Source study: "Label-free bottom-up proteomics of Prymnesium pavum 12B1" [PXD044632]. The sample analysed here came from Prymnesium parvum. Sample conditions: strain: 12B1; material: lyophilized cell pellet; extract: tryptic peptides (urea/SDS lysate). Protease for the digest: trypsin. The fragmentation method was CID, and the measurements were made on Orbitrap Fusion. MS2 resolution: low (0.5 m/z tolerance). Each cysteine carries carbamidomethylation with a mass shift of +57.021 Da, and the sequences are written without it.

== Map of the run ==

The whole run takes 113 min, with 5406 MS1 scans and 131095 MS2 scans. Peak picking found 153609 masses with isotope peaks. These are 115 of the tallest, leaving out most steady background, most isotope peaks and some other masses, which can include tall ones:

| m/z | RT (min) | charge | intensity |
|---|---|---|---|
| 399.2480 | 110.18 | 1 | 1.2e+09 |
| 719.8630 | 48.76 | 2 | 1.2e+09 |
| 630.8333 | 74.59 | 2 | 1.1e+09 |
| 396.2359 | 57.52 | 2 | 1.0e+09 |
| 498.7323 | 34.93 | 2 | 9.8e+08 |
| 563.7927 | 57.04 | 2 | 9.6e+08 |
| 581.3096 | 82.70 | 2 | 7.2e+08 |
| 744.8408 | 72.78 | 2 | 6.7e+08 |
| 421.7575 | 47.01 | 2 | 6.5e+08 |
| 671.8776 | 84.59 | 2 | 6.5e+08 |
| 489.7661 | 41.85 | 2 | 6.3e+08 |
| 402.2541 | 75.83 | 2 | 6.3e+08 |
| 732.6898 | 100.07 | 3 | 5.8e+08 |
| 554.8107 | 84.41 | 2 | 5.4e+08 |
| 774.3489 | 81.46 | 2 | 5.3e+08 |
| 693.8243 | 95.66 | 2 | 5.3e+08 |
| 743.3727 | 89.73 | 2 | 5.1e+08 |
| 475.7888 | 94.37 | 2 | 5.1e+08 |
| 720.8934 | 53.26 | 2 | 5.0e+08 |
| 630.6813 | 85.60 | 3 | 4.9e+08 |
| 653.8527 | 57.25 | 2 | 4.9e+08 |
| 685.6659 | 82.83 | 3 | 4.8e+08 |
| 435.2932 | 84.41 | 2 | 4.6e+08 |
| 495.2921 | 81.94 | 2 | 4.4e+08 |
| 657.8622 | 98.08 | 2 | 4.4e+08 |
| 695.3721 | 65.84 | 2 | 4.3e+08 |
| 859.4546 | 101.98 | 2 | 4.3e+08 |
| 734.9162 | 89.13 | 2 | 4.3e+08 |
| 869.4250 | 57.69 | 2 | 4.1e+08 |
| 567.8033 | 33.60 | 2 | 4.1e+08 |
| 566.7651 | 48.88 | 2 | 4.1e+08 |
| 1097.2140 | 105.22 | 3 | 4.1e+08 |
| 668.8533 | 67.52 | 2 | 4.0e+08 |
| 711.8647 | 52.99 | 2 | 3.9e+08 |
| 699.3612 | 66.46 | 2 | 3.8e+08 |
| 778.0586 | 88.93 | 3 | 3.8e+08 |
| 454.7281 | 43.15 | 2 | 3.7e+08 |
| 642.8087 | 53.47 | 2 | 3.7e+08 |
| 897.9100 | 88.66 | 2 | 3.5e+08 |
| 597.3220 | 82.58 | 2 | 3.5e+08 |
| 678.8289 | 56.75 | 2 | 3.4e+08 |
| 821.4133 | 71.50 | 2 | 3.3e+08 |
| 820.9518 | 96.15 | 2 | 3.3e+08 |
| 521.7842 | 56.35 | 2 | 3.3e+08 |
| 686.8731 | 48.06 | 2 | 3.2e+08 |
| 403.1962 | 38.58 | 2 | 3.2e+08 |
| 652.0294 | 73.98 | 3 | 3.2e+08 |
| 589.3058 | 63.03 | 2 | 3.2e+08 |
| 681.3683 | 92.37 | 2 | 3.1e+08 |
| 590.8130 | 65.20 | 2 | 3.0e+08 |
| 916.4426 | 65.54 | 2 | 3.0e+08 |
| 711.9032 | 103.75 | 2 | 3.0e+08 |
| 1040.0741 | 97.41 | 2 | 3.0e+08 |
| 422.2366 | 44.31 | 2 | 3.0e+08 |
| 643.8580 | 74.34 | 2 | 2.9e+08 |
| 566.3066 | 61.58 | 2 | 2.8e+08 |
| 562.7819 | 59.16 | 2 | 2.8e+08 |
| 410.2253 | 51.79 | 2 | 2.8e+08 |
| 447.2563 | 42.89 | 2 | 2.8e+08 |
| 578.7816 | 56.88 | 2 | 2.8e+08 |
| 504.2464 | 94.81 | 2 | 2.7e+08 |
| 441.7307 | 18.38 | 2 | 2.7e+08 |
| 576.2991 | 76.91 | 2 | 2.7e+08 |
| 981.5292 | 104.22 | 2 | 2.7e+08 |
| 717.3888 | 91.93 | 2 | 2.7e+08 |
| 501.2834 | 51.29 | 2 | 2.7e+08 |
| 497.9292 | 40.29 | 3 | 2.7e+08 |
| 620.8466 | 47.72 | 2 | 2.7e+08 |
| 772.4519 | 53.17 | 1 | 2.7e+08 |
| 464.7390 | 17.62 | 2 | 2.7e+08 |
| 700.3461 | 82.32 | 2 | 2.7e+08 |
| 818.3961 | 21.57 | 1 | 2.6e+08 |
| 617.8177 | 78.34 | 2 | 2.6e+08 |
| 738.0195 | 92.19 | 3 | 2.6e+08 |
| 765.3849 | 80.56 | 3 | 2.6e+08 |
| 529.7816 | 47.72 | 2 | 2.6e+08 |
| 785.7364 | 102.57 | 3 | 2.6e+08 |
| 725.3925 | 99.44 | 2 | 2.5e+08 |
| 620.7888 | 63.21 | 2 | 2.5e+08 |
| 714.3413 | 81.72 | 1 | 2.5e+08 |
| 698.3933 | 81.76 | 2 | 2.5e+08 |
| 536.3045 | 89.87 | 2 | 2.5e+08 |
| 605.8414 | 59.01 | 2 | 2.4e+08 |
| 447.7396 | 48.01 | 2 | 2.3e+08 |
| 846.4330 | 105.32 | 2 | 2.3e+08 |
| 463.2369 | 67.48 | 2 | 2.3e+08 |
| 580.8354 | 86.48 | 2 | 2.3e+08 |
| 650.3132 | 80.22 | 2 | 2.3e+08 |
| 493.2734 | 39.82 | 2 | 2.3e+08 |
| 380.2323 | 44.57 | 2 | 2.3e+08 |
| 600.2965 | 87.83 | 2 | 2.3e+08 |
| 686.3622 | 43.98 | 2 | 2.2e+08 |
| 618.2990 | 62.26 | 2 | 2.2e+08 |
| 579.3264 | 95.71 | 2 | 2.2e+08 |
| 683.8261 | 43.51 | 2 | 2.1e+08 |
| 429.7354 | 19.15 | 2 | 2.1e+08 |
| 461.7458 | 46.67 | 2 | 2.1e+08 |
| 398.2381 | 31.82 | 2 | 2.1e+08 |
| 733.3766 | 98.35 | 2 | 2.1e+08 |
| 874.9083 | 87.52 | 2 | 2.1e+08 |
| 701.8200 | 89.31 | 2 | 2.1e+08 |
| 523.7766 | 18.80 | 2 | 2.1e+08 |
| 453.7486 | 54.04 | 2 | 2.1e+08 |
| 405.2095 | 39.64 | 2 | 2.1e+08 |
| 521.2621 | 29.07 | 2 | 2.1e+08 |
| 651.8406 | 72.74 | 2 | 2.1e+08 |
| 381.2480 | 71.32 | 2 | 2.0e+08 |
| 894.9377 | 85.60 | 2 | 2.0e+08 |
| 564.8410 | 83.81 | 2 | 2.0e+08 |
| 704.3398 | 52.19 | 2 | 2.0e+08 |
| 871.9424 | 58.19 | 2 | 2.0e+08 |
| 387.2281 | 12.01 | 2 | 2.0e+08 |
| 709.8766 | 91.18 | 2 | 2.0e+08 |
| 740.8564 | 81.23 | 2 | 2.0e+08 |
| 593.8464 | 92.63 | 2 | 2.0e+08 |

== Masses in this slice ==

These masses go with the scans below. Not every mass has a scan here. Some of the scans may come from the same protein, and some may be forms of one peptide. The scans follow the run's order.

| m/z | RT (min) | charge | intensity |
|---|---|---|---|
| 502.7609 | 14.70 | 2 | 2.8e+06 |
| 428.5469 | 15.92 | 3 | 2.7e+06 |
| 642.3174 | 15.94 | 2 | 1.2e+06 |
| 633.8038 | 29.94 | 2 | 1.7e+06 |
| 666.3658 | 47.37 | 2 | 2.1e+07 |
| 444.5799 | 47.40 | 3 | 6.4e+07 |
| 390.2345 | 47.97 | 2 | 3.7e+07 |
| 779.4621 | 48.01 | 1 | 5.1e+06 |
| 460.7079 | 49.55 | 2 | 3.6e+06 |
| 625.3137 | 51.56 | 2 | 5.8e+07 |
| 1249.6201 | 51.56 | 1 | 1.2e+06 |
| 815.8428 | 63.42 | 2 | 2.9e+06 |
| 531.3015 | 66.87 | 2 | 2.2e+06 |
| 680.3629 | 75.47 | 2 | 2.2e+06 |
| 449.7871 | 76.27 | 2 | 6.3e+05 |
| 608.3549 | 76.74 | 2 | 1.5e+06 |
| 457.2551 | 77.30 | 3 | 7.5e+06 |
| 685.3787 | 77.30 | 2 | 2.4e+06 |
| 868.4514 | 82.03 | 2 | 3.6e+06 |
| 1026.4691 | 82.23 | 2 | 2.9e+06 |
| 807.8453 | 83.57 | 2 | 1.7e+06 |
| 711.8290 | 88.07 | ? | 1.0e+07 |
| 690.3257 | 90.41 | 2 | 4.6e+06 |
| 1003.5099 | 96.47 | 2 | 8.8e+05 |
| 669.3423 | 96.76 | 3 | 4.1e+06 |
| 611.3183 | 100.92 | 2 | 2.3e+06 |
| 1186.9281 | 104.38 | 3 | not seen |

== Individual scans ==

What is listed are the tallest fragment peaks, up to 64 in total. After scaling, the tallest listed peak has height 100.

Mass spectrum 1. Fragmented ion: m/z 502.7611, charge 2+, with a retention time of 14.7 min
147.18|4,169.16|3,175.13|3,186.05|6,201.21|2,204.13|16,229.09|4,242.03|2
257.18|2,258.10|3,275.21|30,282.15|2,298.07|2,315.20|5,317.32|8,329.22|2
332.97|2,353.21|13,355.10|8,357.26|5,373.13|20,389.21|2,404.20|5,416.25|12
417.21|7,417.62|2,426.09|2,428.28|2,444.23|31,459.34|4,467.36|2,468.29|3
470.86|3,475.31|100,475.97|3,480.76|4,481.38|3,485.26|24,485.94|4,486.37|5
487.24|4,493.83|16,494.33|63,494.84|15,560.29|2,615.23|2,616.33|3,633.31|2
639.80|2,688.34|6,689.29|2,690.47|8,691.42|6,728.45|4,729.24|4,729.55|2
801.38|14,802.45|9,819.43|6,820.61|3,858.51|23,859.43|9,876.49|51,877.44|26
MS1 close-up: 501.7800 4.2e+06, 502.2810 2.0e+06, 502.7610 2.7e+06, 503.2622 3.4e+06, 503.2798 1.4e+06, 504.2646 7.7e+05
Peptide: KGEGGMQLGK (confidence 99%)
Protein: Coatomer subunit delta (AB1Y20_012025, A0AB34IPR6)
Peak labels:
876.49 → y9
877.44 → y9 isotope
858.51 → b9
493.83 → p-H2O^2
204.13 → y2
801.38 → b8
355.10 → b4-NH3
690.47 → y7
819.43 → y8
688.34 → b7
315.20 → b3
147.18 → y1
616.33 → y6-NH3
820.61 → y8 isotope
169.16 → b2-NH3
560.29 → b6
689.29 → b7 isotope
428.28 → y4-NH3
633.31 → y6

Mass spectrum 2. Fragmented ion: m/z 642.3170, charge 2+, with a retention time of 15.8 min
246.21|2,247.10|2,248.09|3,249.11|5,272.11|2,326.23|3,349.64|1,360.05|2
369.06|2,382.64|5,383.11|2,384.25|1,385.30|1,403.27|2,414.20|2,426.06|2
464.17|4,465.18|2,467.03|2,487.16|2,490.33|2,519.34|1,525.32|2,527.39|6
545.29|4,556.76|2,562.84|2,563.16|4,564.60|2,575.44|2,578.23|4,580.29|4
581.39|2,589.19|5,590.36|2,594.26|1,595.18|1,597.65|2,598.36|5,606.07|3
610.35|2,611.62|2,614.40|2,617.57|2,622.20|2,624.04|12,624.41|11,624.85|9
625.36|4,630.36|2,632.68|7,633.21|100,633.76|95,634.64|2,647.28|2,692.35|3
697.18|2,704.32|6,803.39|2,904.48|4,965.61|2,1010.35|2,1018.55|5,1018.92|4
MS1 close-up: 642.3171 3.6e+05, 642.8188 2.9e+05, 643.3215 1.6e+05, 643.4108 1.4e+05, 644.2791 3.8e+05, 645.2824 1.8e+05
Peptide: QHNTVETAEVR (confidence 99%)
Protein: Coatomer subunit delta (AB1Y20_012025, A0AB34IPR6)
Peak labels:
633.21 → p-H2O^2
704.32 → y6
249.11 → b2-NH3
1018.55 → y9
464.17 → b4-NH3
580.29 → b5
904.48 → y8
578.23 → y10^2
692.35 → b6-NH3
248.09 → b2-H2O
403.27 → y3
575.44 → y5
465.18 → b4-NH3 isotope
581.39 → b5 isotope

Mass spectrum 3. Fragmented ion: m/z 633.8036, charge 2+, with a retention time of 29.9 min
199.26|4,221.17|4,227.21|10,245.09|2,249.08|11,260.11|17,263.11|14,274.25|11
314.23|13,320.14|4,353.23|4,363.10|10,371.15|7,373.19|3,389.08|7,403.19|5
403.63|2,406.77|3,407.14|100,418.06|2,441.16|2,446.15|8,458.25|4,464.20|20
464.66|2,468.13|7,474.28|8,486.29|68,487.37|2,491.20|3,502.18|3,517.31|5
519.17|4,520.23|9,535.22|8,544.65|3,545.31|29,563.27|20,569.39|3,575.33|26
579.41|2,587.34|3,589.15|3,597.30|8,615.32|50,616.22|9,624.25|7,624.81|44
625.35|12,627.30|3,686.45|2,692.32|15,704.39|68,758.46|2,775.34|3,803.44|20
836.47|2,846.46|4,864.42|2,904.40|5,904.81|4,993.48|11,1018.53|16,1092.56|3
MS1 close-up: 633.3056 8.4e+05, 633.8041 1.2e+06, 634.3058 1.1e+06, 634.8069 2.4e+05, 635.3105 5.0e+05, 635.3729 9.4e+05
Against scan 2, this peptide measures about 17.03 Da lighter. Recurring here: scan 2's y3, y5, y6, y8 and y9. Shifted by that mass: that scan's b5 to 563.27.
Peptide: (-17.03)-QHNTVETAEVR (confidence 99%)
Protein: Coatomer subunit delta (AB1Y20_012025, A0AB34IPR6)
Peak labels:
704.39 → y6
624.81 → p-H2O^2
545.31 → b5-H2O
575.33 → y5
803.44 → y7
563.27 → b5
464.20 → b4
1018.53 → y9
692.32 → b6
249.08 → b2
274.25 → y2
993.48 → b9
363.10 → b3
446.15 → b4-H2O
474.28 → y4
403.19 → y3
904.40 → y8
846.46 → b8-H2O
221.17 → a2
1092.56 → b10
775.34 → b7-H2O
686.45 → y6-H2O
864.42 → b8
836.47 → a8

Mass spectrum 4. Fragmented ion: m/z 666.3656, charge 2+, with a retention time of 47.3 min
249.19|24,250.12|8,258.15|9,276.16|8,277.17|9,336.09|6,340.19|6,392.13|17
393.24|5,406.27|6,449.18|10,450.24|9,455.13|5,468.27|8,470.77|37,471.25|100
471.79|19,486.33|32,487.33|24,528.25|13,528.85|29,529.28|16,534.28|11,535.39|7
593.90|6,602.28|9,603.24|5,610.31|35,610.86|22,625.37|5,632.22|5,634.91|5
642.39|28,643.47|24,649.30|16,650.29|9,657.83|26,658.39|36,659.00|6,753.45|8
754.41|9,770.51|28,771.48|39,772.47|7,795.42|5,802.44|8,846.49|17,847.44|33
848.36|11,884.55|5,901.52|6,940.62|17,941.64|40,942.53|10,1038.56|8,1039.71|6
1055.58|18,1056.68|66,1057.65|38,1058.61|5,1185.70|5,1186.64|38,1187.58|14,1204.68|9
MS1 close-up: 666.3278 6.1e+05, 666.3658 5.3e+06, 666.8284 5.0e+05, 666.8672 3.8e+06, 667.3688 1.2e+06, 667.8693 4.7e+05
Peptide: IYDGIQRPLEK (confidence 99%)
Protein: H(+)-transporting two-sector ATPase (AB1Y20_014614, A0AB34IDL3)
Peak labels:
471.25 → y8^2
1056.68 → b9
1057.65 → b9 isotope
610.31 → y10^2
486.33 → y4
770.51 → y6
642.39 → y5
249.19 → a2
1055.58 → y9
392.13 → b3
940.62 → y8
846.49 → b7
528.25 → y9^2
534.28 → a5
449.18 → b4
277.17 → b2
258.15 → y2-H2O
753.45 → y6-NH3
276.16 → y2
468.27 → y4-H2O
625.37 → y5-NH3
393.24 → b3 isotope
1185.70 → b10

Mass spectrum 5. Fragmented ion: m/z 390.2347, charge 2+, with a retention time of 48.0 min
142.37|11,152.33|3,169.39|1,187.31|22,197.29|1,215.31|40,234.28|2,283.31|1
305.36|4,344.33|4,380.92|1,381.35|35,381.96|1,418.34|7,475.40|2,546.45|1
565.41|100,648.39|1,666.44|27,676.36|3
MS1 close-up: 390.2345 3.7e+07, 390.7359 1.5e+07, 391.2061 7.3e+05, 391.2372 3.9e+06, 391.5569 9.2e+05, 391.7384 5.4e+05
Peptide: ITFIASK (confidence 99%)
Protein: H(+)-transporting two-sector ATPase (AB1Y20_014614, A0AB34IDL3)
Peak labels:
565.41 → y5
215.31 → b2
381.35 → p-H2O^2
666.44 → y6
187.31 → a2
418.34 → y4
344.33 → b3-H2O
305.36 → y3
234.28 → y2
475.40 → b4
546.45 → b5

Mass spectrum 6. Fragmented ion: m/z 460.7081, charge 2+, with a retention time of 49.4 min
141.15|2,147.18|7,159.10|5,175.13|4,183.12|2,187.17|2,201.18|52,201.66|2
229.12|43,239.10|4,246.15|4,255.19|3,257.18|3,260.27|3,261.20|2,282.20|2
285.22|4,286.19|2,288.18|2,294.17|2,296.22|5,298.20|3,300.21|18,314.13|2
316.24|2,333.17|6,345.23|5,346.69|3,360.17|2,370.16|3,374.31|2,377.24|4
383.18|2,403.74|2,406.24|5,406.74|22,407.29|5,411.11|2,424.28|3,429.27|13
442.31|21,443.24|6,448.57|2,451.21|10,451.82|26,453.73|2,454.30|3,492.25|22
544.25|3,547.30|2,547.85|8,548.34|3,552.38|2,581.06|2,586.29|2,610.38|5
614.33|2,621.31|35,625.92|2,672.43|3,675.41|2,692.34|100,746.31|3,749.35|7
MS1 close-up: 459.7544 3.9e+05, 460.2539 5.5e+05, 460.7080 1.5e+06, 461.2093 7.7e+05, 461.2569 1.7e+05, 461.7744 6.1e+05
Peptide: DLAEDMAR (confidence 99%)
Protein: Coatomer subunit delta (AB1Y20_012025, A0AB34IPR6)
Peak labels:
692.34 → y6
201.18 → a2
229.12 → b2
621.31 → y5
451.82 → p-H2O^2
492.25 → y4
300.21 → b3
429.27 → b4
175.13 → y1
246.15 → y2
377.24 → y3
544.25 → b5
746.31 → b7
282.20 → b3-H2O

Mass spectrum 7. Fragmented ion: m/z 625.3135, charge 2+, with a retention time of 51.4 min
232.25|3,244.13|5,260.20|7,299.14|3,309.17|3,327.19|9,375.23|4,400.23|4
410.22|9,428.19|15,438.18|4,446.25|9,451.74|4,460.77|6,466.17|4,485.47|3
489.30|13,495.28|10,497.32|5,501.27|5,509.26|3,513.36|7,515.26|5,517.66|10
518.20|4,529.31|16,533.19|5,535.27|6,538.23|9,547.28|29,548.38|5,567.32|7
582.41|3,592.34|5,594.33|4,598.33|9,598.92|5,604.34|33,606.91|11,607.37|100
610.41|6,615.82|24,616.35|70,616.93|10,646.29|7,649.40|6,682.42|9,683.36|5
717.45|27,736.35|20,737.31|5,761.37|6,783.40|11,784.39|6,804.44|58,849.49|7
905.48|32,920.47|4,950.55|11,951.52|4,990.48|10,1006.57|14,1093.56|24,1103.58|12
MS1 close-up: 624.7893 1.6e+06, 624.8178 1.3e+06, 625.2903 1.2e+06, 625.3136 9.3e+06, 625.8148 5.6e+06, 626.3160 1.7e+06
Peptide: GVSTTSLDNDIK (confidence 99%)
Protein: H(+)-transporting two-sector ATPase (AB1Y20_014614, A0AB34IDL3)
Peak labels:
616.35 → p-H2O^2
804.44 → y7
604.34 → y5
905.48 → y8
547.28 → y10^2
717.45 → y6
1093.56 → y10
428.19 → b5-H2O
1006.57 → y9
489.30 → y4
1103.58 → b11
990.48 → b10
327.19 → b4-H2O
446.25 → b5
260.20 → y2
646.29 → b7
761.37 → b8
533.19 → b6
515.26 → b6-H2O
244.13 → b3
375.23 → y3

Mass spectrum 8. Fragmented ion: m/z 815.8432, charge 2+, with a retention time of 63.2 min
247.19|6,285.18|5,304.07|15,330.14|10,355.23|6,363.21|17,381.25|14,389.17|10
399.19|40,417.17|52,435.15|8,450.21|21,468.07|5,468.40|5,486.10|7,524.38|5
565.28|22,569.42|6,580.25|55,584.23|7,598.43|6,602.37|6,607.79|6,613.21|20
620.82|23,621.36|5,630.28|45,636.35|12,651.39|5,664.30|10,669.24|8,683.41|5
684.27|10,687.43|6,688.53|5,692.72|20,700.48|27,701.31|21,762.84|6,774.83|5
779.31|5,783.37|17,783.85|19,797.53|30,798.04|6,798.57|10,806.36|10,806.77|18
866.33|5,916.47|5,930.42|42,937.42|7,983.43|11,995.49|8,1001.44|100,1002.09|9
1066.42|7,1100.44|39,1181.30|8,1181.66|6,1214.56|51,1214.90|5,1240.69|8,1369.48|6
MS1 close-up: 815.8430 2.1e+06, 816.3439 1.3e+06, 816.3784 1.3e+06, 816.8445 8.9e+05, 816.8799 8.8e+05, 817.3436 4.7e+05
Peptide: DMGLNVAM(+15.99)M(+15.99)ADSTSR (confidence 99%)
Protein: H(+)-transporting two-sector ATPase (AB1Y20_014614, A0AB34IDL3)
Peak labels:
1001.44 → y9
417.17 → b4
1214.56 → y11
630.28 → b6
930.42 → y8
399.19 → b4-H2O
1100.44 → y10
565.28 → y5
450.21 → y4
613.21 → b6-NH3
692.72 → y13^2
806.77 → p-H2O^2
363.21 → y3
783.37 → y7
304.07 → b3
636.35 → y6
983.43 → y9-H2O
664.30 → y12^2
684.27 → b7-NH3
389.17 → a4
995.49 → b9
1066.42 → b10
602.37 → a6
607.79 → y11^2
1369.48 → b13
1181.66 → b11
247.19 → b2
683.41 → b7-H2O

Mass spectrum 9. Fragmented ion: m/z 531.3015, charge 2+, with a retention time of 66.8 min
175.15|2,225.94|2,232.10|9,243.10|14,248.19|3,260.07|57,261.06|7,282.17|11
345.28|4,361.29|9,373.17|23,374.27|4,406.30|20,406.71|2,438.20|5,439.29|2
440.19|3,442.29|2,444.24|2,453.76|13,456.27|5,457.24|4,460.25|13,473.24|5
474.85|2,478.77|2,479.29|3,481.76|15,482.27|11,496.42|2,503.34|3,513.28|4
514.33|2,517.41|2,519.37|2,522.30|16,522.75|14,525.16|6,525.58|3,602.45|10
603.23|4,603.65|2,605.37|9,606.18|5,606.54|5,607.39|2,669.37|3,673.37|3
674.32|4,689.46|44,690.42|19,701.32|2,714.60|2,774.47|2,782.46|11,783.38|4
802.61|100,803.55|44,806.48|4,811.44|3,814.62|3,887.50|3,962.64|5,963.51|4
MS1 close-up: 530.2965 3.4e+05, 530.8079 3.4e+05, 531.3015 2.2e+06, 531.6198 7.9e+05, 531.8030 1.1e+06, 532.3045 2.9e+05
Peptide: VCLSAAVLTK (confidence 99%)
Protein: Coatomer subunit delta (AB1Y20_012025, A0AB34IPR6)
Peak labels:
802.61 → y8
260.07 → b2
803.55 → y8 isotope
689.46 → y7
373.17 → b3
690.42 → y7 isotope
522.30 → p-H2O^2
481.76 → y9^2
243.10 → b2-NH3
460.25 → b4 or y4
602.45 → y6
361.29 → y3
232.10 → a2
962.64 → y9
374.27 → b3 isotope
248.19 → y2
814.62 → b8
701.32 → b7

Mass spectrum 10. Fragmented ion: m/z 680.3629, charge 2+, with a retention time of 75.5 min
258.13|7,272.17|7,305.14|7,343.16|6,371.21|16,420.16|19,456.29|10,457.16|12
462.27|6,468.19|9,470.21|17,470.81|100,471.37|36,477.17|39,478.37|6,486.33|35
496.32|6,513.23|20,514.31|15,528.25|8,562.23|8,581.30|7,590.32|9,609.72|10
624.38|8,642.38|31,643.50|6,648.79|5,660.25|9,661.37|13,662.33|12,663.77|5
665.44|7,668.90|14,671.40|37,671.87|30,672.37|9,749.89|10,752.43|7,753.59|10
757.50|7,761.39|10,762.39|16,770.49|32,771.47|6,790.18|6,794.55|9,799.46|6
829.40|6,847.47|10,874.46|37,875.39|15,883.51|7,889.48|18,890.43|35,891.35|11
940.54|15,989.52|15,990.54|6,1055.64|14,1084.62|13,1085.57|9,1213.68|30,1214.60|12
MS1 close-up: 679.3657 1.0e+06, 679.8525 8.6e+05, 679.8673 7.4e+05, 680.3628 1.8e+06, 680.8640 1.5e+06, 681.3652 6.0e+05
Relative to scan 4, the neutral mass is about 27.99 Da heavier. Shared peaks include that scan's y4, y5, y6, y8, y8^2, y9 and y9^2. Shifted by that mass: scan 4's b2 to 305.14, b3 to 420.16, b4 to 477.17, b7 to 874.46, b9 to 1084.62.
Peptide: (+27.99)-IYDGIQRPLEK (confidence 90%)
Protein: H(+)-transporting two-sector ATPase (AB1Y20_014614, A0AB34IDL3)
Peak labels:
470.81 → y8^2
477.17 → b4
874.46 → b7
671.40 → p-H2O^2
486.33 → y4
770.49 → y6
642.38 → y5
1213.68 → b10
420.16 → b3
371.21 → y3-H2O
875.39 → b7 isotope
940.54 → y8
1055.64 → y9
1084.62 → b9
1214.60 → b10 isotope
590.32 → b5
1085.57 → b9 isotope
624.38 → y5-H2O
528.25 → y9^2
883.51 → y7
258.13 → y2-H2O
752.43 → y6-H2O
305.14 → b2
771.47 → y6 isotope
643.50 → y5 isotope

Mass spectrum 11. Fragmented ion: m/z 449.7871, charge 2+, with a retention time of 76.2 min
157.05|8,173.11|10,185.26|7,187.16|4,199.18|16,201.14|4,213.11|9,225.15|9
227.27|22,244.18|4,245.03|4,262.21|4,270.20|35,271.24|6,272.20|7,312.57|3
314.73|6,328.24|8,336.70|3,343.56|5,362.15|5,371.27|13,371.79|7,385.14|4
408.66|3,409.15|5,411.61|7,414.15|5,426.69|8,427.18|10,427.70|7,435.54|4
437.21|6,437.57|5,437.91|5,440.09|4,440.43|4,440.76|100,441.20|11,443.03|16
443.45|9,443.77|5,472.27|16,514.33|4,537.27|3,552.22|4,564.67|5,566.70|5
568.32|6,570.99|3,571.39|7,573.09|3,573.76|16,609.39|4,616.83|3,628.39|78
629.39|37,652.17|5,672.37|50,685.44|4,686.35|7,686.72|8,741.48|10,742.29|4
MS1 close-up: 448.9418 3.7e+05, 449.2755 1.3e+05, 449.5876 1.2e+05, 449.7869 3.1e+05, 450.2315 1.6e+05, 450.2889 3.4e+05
Peptide: LLTVSLPR (confidence 99%)
Protein: Aldehyde dehydrogenase (AB1Y20_007658, A0AB34IY75)
Peak labels:
440.76 → p-H2O^2
672.37 → y6
227.27 → b2
199.18 → a2
472.27 → y4
427.18 → b4
328.24 → b3
157.05 → y1-H2O
272.20 → y2
571.39 → y5
514.33 → b5
609.39 → b6-H2O

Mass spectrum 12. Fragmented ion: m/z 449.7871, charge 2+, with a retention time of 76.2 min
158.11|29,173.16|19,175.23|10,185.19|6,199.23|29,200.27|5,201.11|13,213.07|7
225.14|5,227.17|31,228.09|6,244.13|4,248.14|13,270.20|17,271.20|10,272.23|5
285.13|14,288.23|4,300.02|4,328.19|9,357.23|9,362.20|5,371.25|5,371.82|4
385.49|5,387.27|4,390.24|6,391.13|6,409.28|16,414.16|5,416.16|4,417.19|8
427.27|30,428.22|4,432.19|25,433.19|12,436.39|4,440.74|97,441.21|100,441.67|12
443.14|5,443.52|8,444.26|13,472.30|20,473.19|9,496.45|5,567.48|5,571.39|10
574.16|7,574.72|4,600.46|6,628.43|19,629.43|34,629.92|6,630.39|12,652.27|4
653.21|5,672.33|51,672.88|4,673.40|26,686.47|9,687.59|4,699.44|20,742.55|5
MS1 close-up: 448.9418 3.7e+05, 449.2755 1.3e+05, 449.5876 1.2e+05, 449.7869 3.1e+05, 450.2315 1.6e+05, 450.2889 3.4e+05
Same precursor as scan 11 and at about the same time. Recurring here: scan 11's b2, b3, b4, y4, y5 and y6.
Peptide: LLTVSLPR (confidence 95%)
Protein: Aldehyde dehydrogenase (AB1Y20_007658, A0AB34IY75)
Peak labels:
441.21 → p-H2O^2
672.33 → y6
227.17 → b2
427.27 → b4
199.23 → a2
158.11 → y1-NH3
472.30 → y4
409.28 → b4-H2O
175.23 → y1
571.39 → y5
328.19 → b3
428.22 → b4 isotope

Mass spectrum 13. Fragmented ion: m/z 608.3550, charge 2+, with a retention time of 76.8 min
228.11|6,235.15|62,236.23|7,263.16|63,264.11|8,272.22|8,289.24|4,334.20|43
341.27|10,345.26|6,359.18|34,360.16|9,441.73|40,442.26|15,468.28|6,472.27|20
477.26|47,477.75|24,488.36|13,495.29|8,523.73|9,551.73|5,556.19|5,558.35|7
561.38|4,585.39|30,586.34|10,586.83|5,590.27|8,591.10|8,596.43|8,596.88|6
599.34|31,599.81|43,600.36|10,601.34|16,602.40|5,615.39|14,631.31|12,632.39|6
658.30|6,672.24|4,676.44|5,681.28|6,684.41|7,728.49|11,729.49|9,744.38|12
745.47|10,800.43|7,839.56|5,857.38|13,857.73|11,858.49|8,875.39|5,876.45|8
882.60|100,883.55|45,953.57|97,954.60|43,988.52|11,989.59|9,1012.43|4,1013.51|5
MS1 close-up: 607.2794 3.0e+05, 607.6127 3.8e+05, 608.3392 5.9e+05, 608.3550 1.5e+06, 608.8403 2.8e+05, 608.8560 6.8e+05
Peptide: YVAPTVILSPR (confidence 99%)
Protein: Aldehyde dehydrogenase (AB1Y20_007658, A0AB34IY75)
Peak labels:
882.60 → y8
953.57 → y9
263.16 → b2
235.15 → a2
477.26 → y9^2
883.55 → y8 isotope
334.20 → b3
599.81 → p-H2O^2
954.60 → y9 isotope
441.73 → y8^2
359.18 → y3
585.39 → y5
472.27 → y4
857.38 → b8
744.38 → b7
631.31 → b6
341.27 → y3-H2O
586.34 → y5 isotope
360.16 → y3 isotope
272.22 → y2
684.41 → y6
632.39 → b6 isotope
839.56 → b8-H2O

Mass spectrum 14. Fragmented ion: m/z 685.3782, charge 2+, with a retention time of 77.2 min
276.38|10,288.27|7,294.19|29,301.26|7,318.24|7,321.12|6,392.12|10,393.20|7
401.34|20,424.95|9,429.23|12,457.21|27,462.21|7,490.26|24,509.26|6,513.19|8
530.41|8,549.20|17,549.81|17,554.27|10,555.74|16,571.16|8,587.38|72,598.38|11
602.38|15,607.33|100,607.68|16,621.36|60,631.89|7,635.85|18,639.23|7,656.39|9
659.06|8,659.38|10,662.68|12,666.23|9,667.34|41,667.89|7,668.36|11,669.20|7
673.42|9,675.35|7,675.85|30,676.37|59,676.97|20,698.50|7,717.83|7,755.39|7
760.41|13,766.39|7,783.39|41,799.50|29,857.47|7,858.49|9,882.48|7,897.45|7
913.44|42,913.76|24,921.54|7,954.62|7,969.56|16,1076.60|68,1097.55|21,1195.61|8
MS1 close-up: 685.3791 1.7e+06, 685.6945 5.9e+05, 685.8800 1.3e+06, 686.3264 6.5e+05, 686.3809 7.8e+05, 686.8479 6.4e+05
Peptide: VGHYNLVGEIIR (confidence 99%)
Protein: H(+)-transporting two-sector ATPase (AB1Y20_014614, A0AB34IDL3)
Peak labels:
607.33 → y10^2
587.38 → y5
1076.60 → y9
676.37 → p-H2O^2
913.44 → y8
783.39 → b7
667.34 → b6-NH3
799.50 → y7
294.19 → b3
457.21 → b4
401.34 → y3
635.85 → y11^2
969.56 → b9
429.23 → a4
598.38 → b11^2 or y10-H2O^2
554.27 → b5-NH3
656.39 → a6
1195.61 → b11
530.41 → y4
571.16 → b5
766.39 → b7-NH3
288.27 → y2
755.39 → a7

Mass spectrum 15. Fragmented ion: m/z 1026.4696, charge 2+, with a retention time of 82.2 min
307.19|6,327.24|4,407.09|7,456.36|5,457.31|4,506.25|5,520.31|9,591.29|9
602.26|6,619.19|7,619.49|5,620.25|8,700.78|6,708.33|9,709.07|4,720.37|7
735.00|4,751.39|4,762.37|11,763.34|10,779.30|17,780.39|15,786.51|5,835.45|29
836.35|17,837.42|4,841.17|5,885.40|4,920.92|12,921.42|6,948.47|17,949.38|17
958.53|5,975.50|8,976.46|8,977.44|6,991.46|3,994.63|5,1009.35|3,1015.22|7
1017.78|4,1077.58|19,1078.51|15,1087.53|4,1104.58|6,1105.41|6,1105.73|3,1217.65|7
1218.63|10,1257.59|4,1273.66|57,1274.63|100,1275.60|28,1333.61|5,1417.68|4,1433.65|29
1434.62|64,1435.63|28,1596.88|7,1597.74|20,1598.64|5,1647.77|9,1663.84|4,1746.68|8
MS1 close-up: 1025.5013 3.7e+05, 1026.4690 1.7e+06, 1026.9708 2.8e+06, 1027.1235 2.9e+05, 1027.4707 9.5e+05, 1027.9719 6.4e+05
Peptide: VLNEYCPVEIDEANVCK (confidence 99%)
Protein: Coatomer subunit delta (AB1Y20_012025, A0AB34IPR6)
Peak labels:
1273.66 → y11
1433.65 → y12
835.45 → y7
1077.58 → y9
779.30 → b6
836.35 → y7 isotope
948.47 → y8
1078.51 → y9 isotope
762.37 → b6-NH3
708.33 → y12-H2O^2
591.29 → y5
520.31 → y4
975.50 → b8
619.19 → b5
720.37 → y6
1217.65 → b10
1596.88 → y13
307.19 → y2
1104.58 → b9
602.26 → b5-NH3
456.36 → b4
958.53 → b8-NH3
751.39 → a6
327.24 → b3
1087.53 → b9-NH3

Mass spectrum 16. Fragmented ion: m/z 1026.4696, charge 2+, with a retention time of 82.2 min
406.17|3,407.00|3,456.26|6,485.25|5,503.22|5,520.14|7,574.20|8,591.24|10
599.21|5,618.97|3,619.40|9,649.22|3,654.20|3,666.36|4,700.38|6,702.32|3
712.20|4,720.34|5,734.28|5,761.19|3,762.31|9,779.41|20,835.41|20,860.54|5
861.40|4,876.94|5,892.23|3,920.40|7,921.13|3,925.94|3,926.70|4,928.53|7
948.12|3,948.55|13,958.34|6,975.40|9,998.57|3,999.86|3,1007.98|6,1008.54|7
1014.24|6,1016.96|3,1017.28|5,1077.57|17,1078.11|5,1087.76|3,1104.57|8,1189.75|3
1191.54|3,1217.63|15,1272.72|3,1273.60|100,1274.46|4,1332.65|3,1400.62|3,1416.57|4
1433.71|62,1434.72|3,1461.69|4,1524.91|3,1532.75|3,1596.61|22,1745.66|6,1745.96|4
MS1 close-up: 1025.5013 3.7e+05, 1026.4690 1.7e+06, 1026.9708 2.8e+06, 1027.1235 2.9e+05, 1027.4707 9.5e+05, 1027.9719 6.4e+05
Same precursor as scan 15 and at about the same time. Shared peaks include scan 15's y5, y6, y7, y8, y9, y11, y12 and y13.
Peptide: VLNEYCPVEIDEANVCK (confidence 99%)
Protein: Coatomer subunit delta (AB1Y20_012025, A0AB34IPR6)
Peak labels:
1273.60 → y11
1433.71 → y12
1596.61 → y13
835.41 → y7
779.41 → b6
1077.57 → y9
1217.63 → b10
948.55 → y8
591.24 → y5
619.40 → b5
762.31 → b6-NH3
975.40 → b8
1104.57 → b9
920.40 → y15^2
520.14 → y4
958.34 → b8-NH3
1745.66 → b15
456.26 → b4
503.22 → y4-NH3
720.34 → y6
1416.57 → y12-NH3
1274.46 → y11 isotope
1461.69 → b12
1532.75 → b13
1332.65 → b11
702.32 → y6-H2O
1434.72 → y12 isotope
406.17 → y3

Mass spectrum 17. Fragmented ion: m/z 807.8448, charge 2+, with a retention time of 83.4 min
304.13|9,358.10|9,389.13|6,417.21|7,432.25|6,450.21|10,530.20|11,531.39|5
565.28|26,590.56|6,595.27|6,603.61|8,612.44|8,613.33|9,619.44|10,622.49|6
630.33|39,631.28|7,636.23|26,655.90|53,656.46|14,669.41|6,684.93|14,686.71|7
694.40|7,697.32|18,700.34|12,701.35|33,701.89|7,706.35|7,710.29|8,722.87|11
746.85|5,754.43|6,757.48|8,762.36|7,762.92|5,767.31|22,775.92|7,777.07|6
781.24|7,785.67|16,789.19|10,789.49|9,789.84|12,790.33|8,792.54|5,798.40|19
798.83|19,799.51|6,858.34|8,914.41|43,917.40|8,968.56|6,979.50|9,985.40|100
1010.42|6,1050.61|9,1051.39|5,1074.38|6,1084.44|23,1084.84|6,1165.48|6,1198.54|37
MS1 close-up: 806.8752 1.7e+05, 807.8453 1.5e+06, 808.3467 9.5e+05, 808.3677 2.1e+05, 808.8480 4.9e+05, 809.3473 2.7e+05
Compared with scan 8, the neutral mass is about 16.00 Da lighter. Recurring here: that scan's b3, b4, b6, y4, y5 and y6. Moved by the same mass: that scan's b9 to 979.50, b11 to 1165.48, y7 to 767.31, y8 to 914.41, y9 to 985.40.
Peptide: DMGLNVAM(+15.99)MADSTSR (confidence 95%)
Protein: H(+)-transporting two-sector ATPase (AB1Y20_014614, A0AB34IDL3)
Peak labels:
985.40 → y9
914.41 → y8
630.33 → b6
1198.54 → y11
701.35 → b7
636.23 → y6
565.28 → y5
1084.44 → y10
767.31 → y7
798.83 → p-H2O^2
656.46 → y12^2
684.93 → y13^2
450.21 → y4
613.33 → b6-NH3
304.13 → b3
979.50 → b9
612.44 → b6-H2O
417.21 → b4
631.28 → b6 isotope
432.25 → y4-H2O
1165.48 → b11
389.13 → a4

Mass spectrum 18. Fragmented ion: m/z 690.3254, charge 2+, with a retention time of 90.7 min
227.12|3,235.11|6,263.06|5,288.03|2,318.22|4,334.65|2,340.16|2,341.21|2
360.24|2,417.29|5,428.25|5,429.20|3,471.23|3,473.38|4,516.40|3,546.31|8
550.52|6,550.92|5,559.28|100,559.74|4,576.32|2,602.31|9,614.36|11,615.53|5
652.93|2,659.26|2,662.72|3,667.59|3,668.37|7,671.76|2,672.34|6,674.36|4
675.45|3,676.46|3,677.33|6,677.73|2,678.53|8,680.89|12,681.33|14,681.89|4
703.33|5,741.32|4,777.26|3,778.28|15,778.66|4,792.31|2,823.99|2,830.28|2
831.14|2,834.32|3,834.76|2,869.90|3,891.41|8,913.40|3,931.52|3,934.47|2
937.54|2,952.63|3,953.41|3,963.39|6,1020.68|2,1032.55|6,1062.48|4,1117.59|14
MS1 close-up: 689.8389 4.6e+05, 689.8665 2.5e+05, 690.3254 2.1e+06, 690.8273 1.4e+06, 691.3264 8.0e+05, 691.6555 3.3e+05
Peptide: DFPELTMEVNGK (confidence 99%)
Protein: H(+)-transporting two-sector ATPase (AB1Y20_014614, A0AB34IDL3)
Peak labels:
559.28 → y10^2
778.28 → y7
1117.59 → y10
681.33 → p-H2O^2
602.31 → b5
891.41 → y8
546.31 → y5
235.11 → a2
963.39 → b8
677.33 → y6
703.33 → b6
263.06 → b2
417.29 → y4
318.22 → y3
1062.48 → b9
834.32 → b7
471.23 → b4-H2O
659.26 → y6-H2O
360.24 → b3

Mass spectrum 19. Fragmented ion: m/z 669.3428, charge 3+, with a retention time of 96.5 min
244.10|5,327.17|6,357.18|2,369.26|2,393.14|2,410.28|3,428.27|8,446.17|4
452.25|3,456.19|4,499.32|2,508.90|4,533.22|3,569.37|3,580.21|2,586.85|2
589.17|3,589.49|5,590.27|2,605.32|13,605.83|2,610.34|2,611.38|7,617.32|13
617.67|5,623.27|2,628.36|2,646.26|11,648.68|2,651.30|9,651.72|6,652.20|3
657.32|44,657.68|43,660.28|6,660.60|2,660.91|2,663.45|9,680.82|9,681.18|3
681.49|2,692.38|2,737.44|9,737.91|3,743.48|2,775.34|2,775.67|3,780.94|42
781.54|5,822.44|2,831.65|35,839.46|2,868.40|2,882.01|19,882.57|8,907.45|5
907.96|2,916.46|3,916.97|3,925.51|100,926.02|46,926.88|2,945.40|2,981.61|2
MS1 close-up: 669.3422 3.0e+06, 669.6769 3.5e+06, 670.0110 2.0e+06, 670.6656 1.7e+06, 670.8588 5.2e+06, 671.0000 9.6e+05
Relative to scan 7, this peptide measures about 756.39 Da heavier. Shared peaks include that scan's b5, b6 and b7. Moved by the same mass, divided by the ion's charge: that scan's y10^2 to 925.51 (y16^2 here).
Peptide: GVSTTSLDNDIKWPFTPK (confidence 99%)
Protein: H(+)-transporting two-sector ATPase (AB1Y20_014614, A0AB34IDL3)
Peak labels:
925.51 → y16^2
780.94 → y13^2
831.65 → y14^2 or b15^2
882.01 → b16^2 or y15^2
617.32 → y16^3
646.26 → b7
737.44 → y12^2
680.82 → y11^2
663.45 → p-H2O^3
428.27 → b5-H2O
589.49 → y5
446.17 → b5
533.22 → b6
775.34 → y6

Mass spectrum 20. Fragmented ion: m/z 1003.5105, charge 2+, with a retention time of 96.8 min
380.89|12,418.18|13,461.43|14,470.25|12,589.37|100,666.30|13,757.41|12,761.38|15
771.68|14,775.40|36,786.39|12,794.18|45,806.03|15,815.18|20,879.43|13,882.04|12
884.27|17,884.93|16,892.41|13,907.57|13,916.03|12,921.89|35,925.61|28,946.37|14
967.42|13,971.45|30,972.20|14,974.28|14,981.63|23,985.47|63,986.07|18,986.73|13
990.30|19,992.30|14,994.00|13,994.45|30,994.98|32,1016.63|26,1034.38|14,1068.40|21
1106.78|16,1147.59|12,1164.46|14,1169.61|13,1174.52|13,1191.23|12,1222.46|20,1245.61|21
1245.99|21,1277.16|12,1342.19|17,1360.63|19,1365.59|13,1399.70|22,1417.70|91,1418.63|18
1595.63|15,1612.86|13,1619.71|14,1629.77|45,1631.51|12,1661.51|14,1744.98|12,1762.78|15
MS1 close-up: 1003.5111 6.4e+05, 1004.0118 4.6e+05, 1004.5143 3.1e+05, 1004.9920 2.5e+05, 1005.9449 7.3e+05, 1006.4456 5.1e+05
Same neutral mass as scan 19, in a different charge state and at about the same time. Recurring here: scan 19's y5, y6 and y16^2.
Peptide: GVSTTSLDNDIKWPFTPK (confidence 99%)
Protein: H(+)-transporting two-sector ATPase (AB1Y20_014614, A0AB34IDL3)
Peak labels:
589.37 → y5
1417.70 → b13
775.40 → y6
994.98 → p-H2O^2
925.61 → y16^2
1016.63 → y8
1399.70 → b13-H2O
1245.61 → y10
990.30 → b10
1360.63 → y11
1418.63 → b13 isotope
1762.78 → b16 or y15
761.38 → b8
418.18 → a5
757.41 → y6-H2O
882.04 → y15^2 or b16^2
1744.98 → y15-H2O or b16-H2O

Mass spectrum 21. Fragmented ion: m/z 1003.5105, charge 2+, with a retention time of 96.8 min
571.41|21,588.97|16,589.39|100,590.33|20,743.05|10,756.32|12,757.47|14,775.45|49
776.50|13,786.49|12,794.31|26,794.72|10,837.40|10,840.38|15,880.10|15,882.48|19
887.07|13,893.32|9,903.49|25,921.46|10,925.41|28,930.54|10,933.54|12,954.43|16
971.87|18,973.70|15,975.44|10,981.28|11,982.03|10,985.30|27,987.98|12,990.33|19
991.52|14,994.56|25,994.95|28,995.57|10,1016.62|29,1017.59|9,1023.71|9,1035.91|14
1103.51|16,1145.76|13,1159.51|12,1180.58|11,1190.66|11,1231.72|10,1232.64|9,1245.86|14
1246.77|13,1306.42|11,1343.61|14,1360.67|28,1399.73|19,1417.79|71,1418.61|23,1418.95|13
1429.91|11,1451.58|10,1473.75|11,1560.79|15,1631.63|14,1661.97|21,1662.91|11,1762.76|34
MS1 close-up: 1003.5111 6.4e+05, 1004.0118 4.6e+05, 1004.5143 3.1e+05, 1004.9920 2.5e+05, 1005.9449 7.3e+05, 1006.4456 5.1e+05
Same precursor as scan 20 and at about the same time. Shared peaks include that scan's b10, b13, y5, y6, y8, y10, y11 and y16^2.
Peptide: GVSTTSLDNDIKWPFTPK (confidence 99%)
Protein: H(+)-transporting two-sector ATPase (AB1Y20_014614, A0AB34IDL3)
Peak labels:
589.39 → y5
1417.79 → b13
775.45 → y6
1762.76 → y15 or b16
1016.62 → y8
1360.67 → y11
925.41 → y16^2
903.49 → y7
994.56 → p-H2O^2
1418.61 → b13 isotope
1661.97 → y14 or b15
571.41 → y5-H2O
590.33 → y5 isotope
1399.73 → b13-H2O
990.33 → b10
1103.51 → b11
1560.79 → y13
1343.61 → y11-NH3
991.52 → b10 isotope
1245.86 → y10
757.47 → y6-H2O
776.50 → y6 isotope
1246.77 → y10 isotope
1473.75 → y12
1231.72 → b12
1017.59 → y8 isotope
1232.64 → b12 isotope

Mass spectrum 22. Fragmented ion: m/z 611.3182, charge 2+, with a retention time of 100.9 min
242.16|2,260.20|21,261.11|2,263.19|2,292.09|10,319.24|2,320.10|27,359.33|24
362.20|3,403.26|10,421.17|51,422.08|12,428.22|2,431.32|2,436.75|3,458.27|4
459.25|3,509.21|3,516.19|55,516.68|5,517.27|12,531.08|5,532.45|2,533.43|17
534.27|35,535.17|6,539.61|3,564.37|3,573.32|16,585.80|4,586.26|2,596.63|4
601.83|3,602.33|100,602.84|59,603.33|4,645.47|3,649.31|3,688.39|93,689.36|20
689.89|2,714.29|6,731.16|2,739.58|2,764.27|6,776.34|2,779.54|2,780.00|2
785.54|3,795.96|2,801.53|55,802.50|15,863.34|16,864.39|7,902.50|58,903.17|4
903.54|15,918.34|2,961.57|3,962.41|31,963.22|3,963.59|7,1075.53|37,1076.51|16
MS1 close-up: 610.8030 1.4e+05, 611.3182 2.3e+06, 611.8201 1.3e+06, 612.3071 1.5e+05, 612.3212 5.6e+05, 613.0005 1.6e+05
Peptide: (+27.99)-GAYTIDDVVLK (confidence 90%)
Protein: H(+)-transporting two-sector ATPase (AB1Y20_014614, A0AB34IDL3)
Peak labels:
602.33 → p-H2O^2
688.39 → y6
902.50 → y8
516.19 → b5-H2O
801.53 → y7
421.17 → b4
1075.53 → b10
534.27 → b5
962.41 → b9
320.10 → b3
359.33 → y3
260.20 → y2
689.36 → y6 isotope
533.43 → y9^2
1076.51 → b10 isotope
863.34 → b8
573.32 → y5
802.50 → y7 isotope
422.08 → b4 isotope
403.26 → b4-H2O
292.09 → a3
864.39 → b8 isotope
764.27 → b7
535.17 → b5 isotope
458.27 → y4
963.22 → b9 isotope
649.31 → b6
242.16 → y2-H2O

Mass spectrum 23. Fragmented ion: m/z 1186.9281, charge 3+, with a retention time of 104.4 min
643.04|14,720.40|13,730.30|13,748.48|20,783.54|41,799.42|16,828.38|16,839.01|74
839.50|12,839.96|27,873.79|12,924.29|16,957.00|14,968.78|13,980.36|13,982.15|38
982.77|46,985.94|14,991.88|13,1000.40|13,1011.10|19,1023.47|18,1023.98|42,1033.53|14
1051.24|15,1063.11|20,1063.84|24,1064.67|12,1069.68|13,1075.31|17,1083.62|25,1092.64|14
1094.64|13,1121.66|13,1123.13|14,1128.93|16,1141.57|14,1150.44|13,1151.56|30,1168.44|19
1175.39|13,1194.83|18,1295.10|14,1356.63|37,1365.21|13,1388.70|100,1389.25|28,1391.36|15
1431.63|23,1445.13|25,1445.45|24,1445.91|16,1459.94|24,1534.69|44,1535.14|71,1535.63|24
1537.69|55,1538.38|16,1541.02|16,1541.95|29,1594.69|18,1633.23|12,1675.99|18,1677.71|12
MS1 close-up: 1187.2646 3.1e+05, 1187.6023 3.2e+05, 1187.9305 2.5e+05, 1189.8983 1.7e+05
Peptide: GNISLGQLPM(+15.99)ETGGMGGSSLGGLGSFGASTAPAPLKPK (confidence 90%)
Protein: Coatomer subunit delta (AB1Y20_012025, A0AB34IPR6)
Peak labels:
1388.70 → y30^2
1537.69 → b34^2 or y33^2
783.54 → b8
1151.56 → y26^2
1541.95 → y16
1445.45 → y31^2
1594.69 → y34^2 or b35^2
1123.13 → y25^2
1094.64 → y24^2 or b24^2
730.30 → y24^3
1000.40 → y22^2 or b22-H2O^2

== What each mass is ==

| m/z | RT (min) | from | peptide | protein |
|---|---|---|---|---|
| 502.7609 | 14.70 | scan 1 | KGEGGMQLGK | Coatomer subunit delta (A0AB34IPR6) |
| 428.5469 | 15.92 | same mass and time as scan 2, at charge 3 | QHNTVETAEVR | Coatomer subunit delta (A0AB34IPR6) |
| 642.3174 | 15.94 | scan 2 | QHNTVETAEVR | Coatomer subunit delta (A0AB34IPR6) |
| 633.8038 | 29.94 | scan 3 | (-17.03)-QHNTVETAEVR | Coatomer subunit delta (A0AB34IPR6) |
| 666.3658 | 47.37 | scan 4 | IYDGIQRPLEK | H(+)-transporting two-sector ATPase (A0AB34IDL3) |
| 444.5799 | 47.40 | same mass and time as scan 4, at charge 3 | IYDGIQRPLEK | H(+)-transporting two-sector ATPase (A0AB34IDL3) |
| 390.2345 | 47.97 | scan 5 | ITFIASK | H(+)-transporting two-sector ATPase (A0AB34IDL3) |
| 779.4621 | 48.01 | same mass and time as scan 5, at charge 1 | ITFIASK | H(+)-transporting two-sector ATPase (A0AB34IDL3) |
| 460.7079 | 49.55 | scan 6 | DLAEDMAR | Coatomer subunit delta (A0AB34IPR6) |
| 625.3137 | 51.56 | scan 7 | GVSTTSLDNDIK | H(+)-transporting two-sector ATPase (A0AB34IDL3) |
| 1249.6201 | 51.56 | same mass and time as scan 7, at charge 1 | GVSTTSLDNDIK | H(+)-transporting two-sector ATPase (A0AB34IDL3) |
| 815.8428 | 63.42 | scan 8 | DMGLNVAM(+15.99)M(+15.99)ADSTSR | H(+)-transporting two-sector ATPase (A0AB34IDL3) |
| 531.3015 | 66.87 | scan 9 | VCLSAAVLTK | Coatomer subunit delta (A0AB34IPR6) |
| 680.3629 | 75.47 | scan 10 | (+27.99)-IYDGIQRPLEK | H(+)-transporting two-sector ATPase (A0AB34IDL3) |
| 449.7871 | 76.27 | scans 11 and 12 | LLTVSLPR | Aldehyde dehydrogenase (A0AB34IY75) |
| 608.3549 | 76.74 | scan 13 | YVAPTVILSPR | Aldehyde dehydrogenase (A0AB34IY75) |
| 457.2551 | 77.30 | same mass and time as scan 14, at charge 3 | VGHYNLVGEIIR | H(+)-transporting two-sector ATPase (A0AB34IDL3) |
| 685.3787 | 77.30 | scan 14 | VGHYNLVGEIIR | H(+)-transporting two-sector ATPase (A0AB34IDL3) |
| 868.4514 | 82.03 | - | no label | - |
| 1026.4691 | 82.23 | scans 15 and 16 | VLNEYCPVEIDEANVCK | Coatomer subunit delta (A0AB34IPR6) |
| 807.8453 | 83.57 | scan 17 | DMGLNVAM(+15.99)MADSTSR | H(+)-transporting two-sector ATPase (A0AB34IDL3) |
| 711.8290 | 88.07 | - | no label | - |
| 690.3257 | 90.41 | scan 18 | DFPELTMEVNGK | H(+)-transporting two-sector ATPase (A0AB34IDL3) |
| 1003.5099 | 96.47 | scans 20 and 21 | GVSTTSLDNDIKWPFTPK | H(+)-transporting two-sector ATPase (A0AB34IDL3) |
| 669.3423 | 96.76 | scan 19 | GVSTTSLDNDIKWPFTPK | H(+)-transporting two-sector ATPase (A0AB34IDL3) |
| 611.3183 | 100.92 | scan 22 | (+27.99)-GAYTIDDVVLK | H(+)-transporting two-sector ATPase (A0AB34IDL3) |
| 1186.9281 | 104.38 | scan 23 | GNISLGQLPM(+15.99)ETGGMGGSSLGGLGSFGASTAPAPLKPK | Coatomer subunit delta (A0AB34IPR6) |

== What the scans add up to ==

- Scans 1, 2, 3, 6, 9, 15, 16 and 23: 6 peptides of Coatomer subunit delta (AB1Y20_012025, A0AB34IPR6). These scans cover residues 2-11, 45-55, 89-105 and 186-241 of its 524 residues.
- Scans 4, 5, 7, 8, 10, 14, 17, 18, 19, 20, 21 and 22: 8 peptides of H(+)-transporting two-sector ATPase (AB1Y20_014614, A0AB34IDL3). These scans cover residues 32-43, 85-95, 108-125, 162-179, 276-287 and 325-339 of its 602 residues.
- Scans 11, 12 and 13: 2 peptides of Aldehyde dehydrogenase (AB1Y20_007658, A0AB34IY75). These scans cover residues 309-319 and 460-467 of its 510 residues.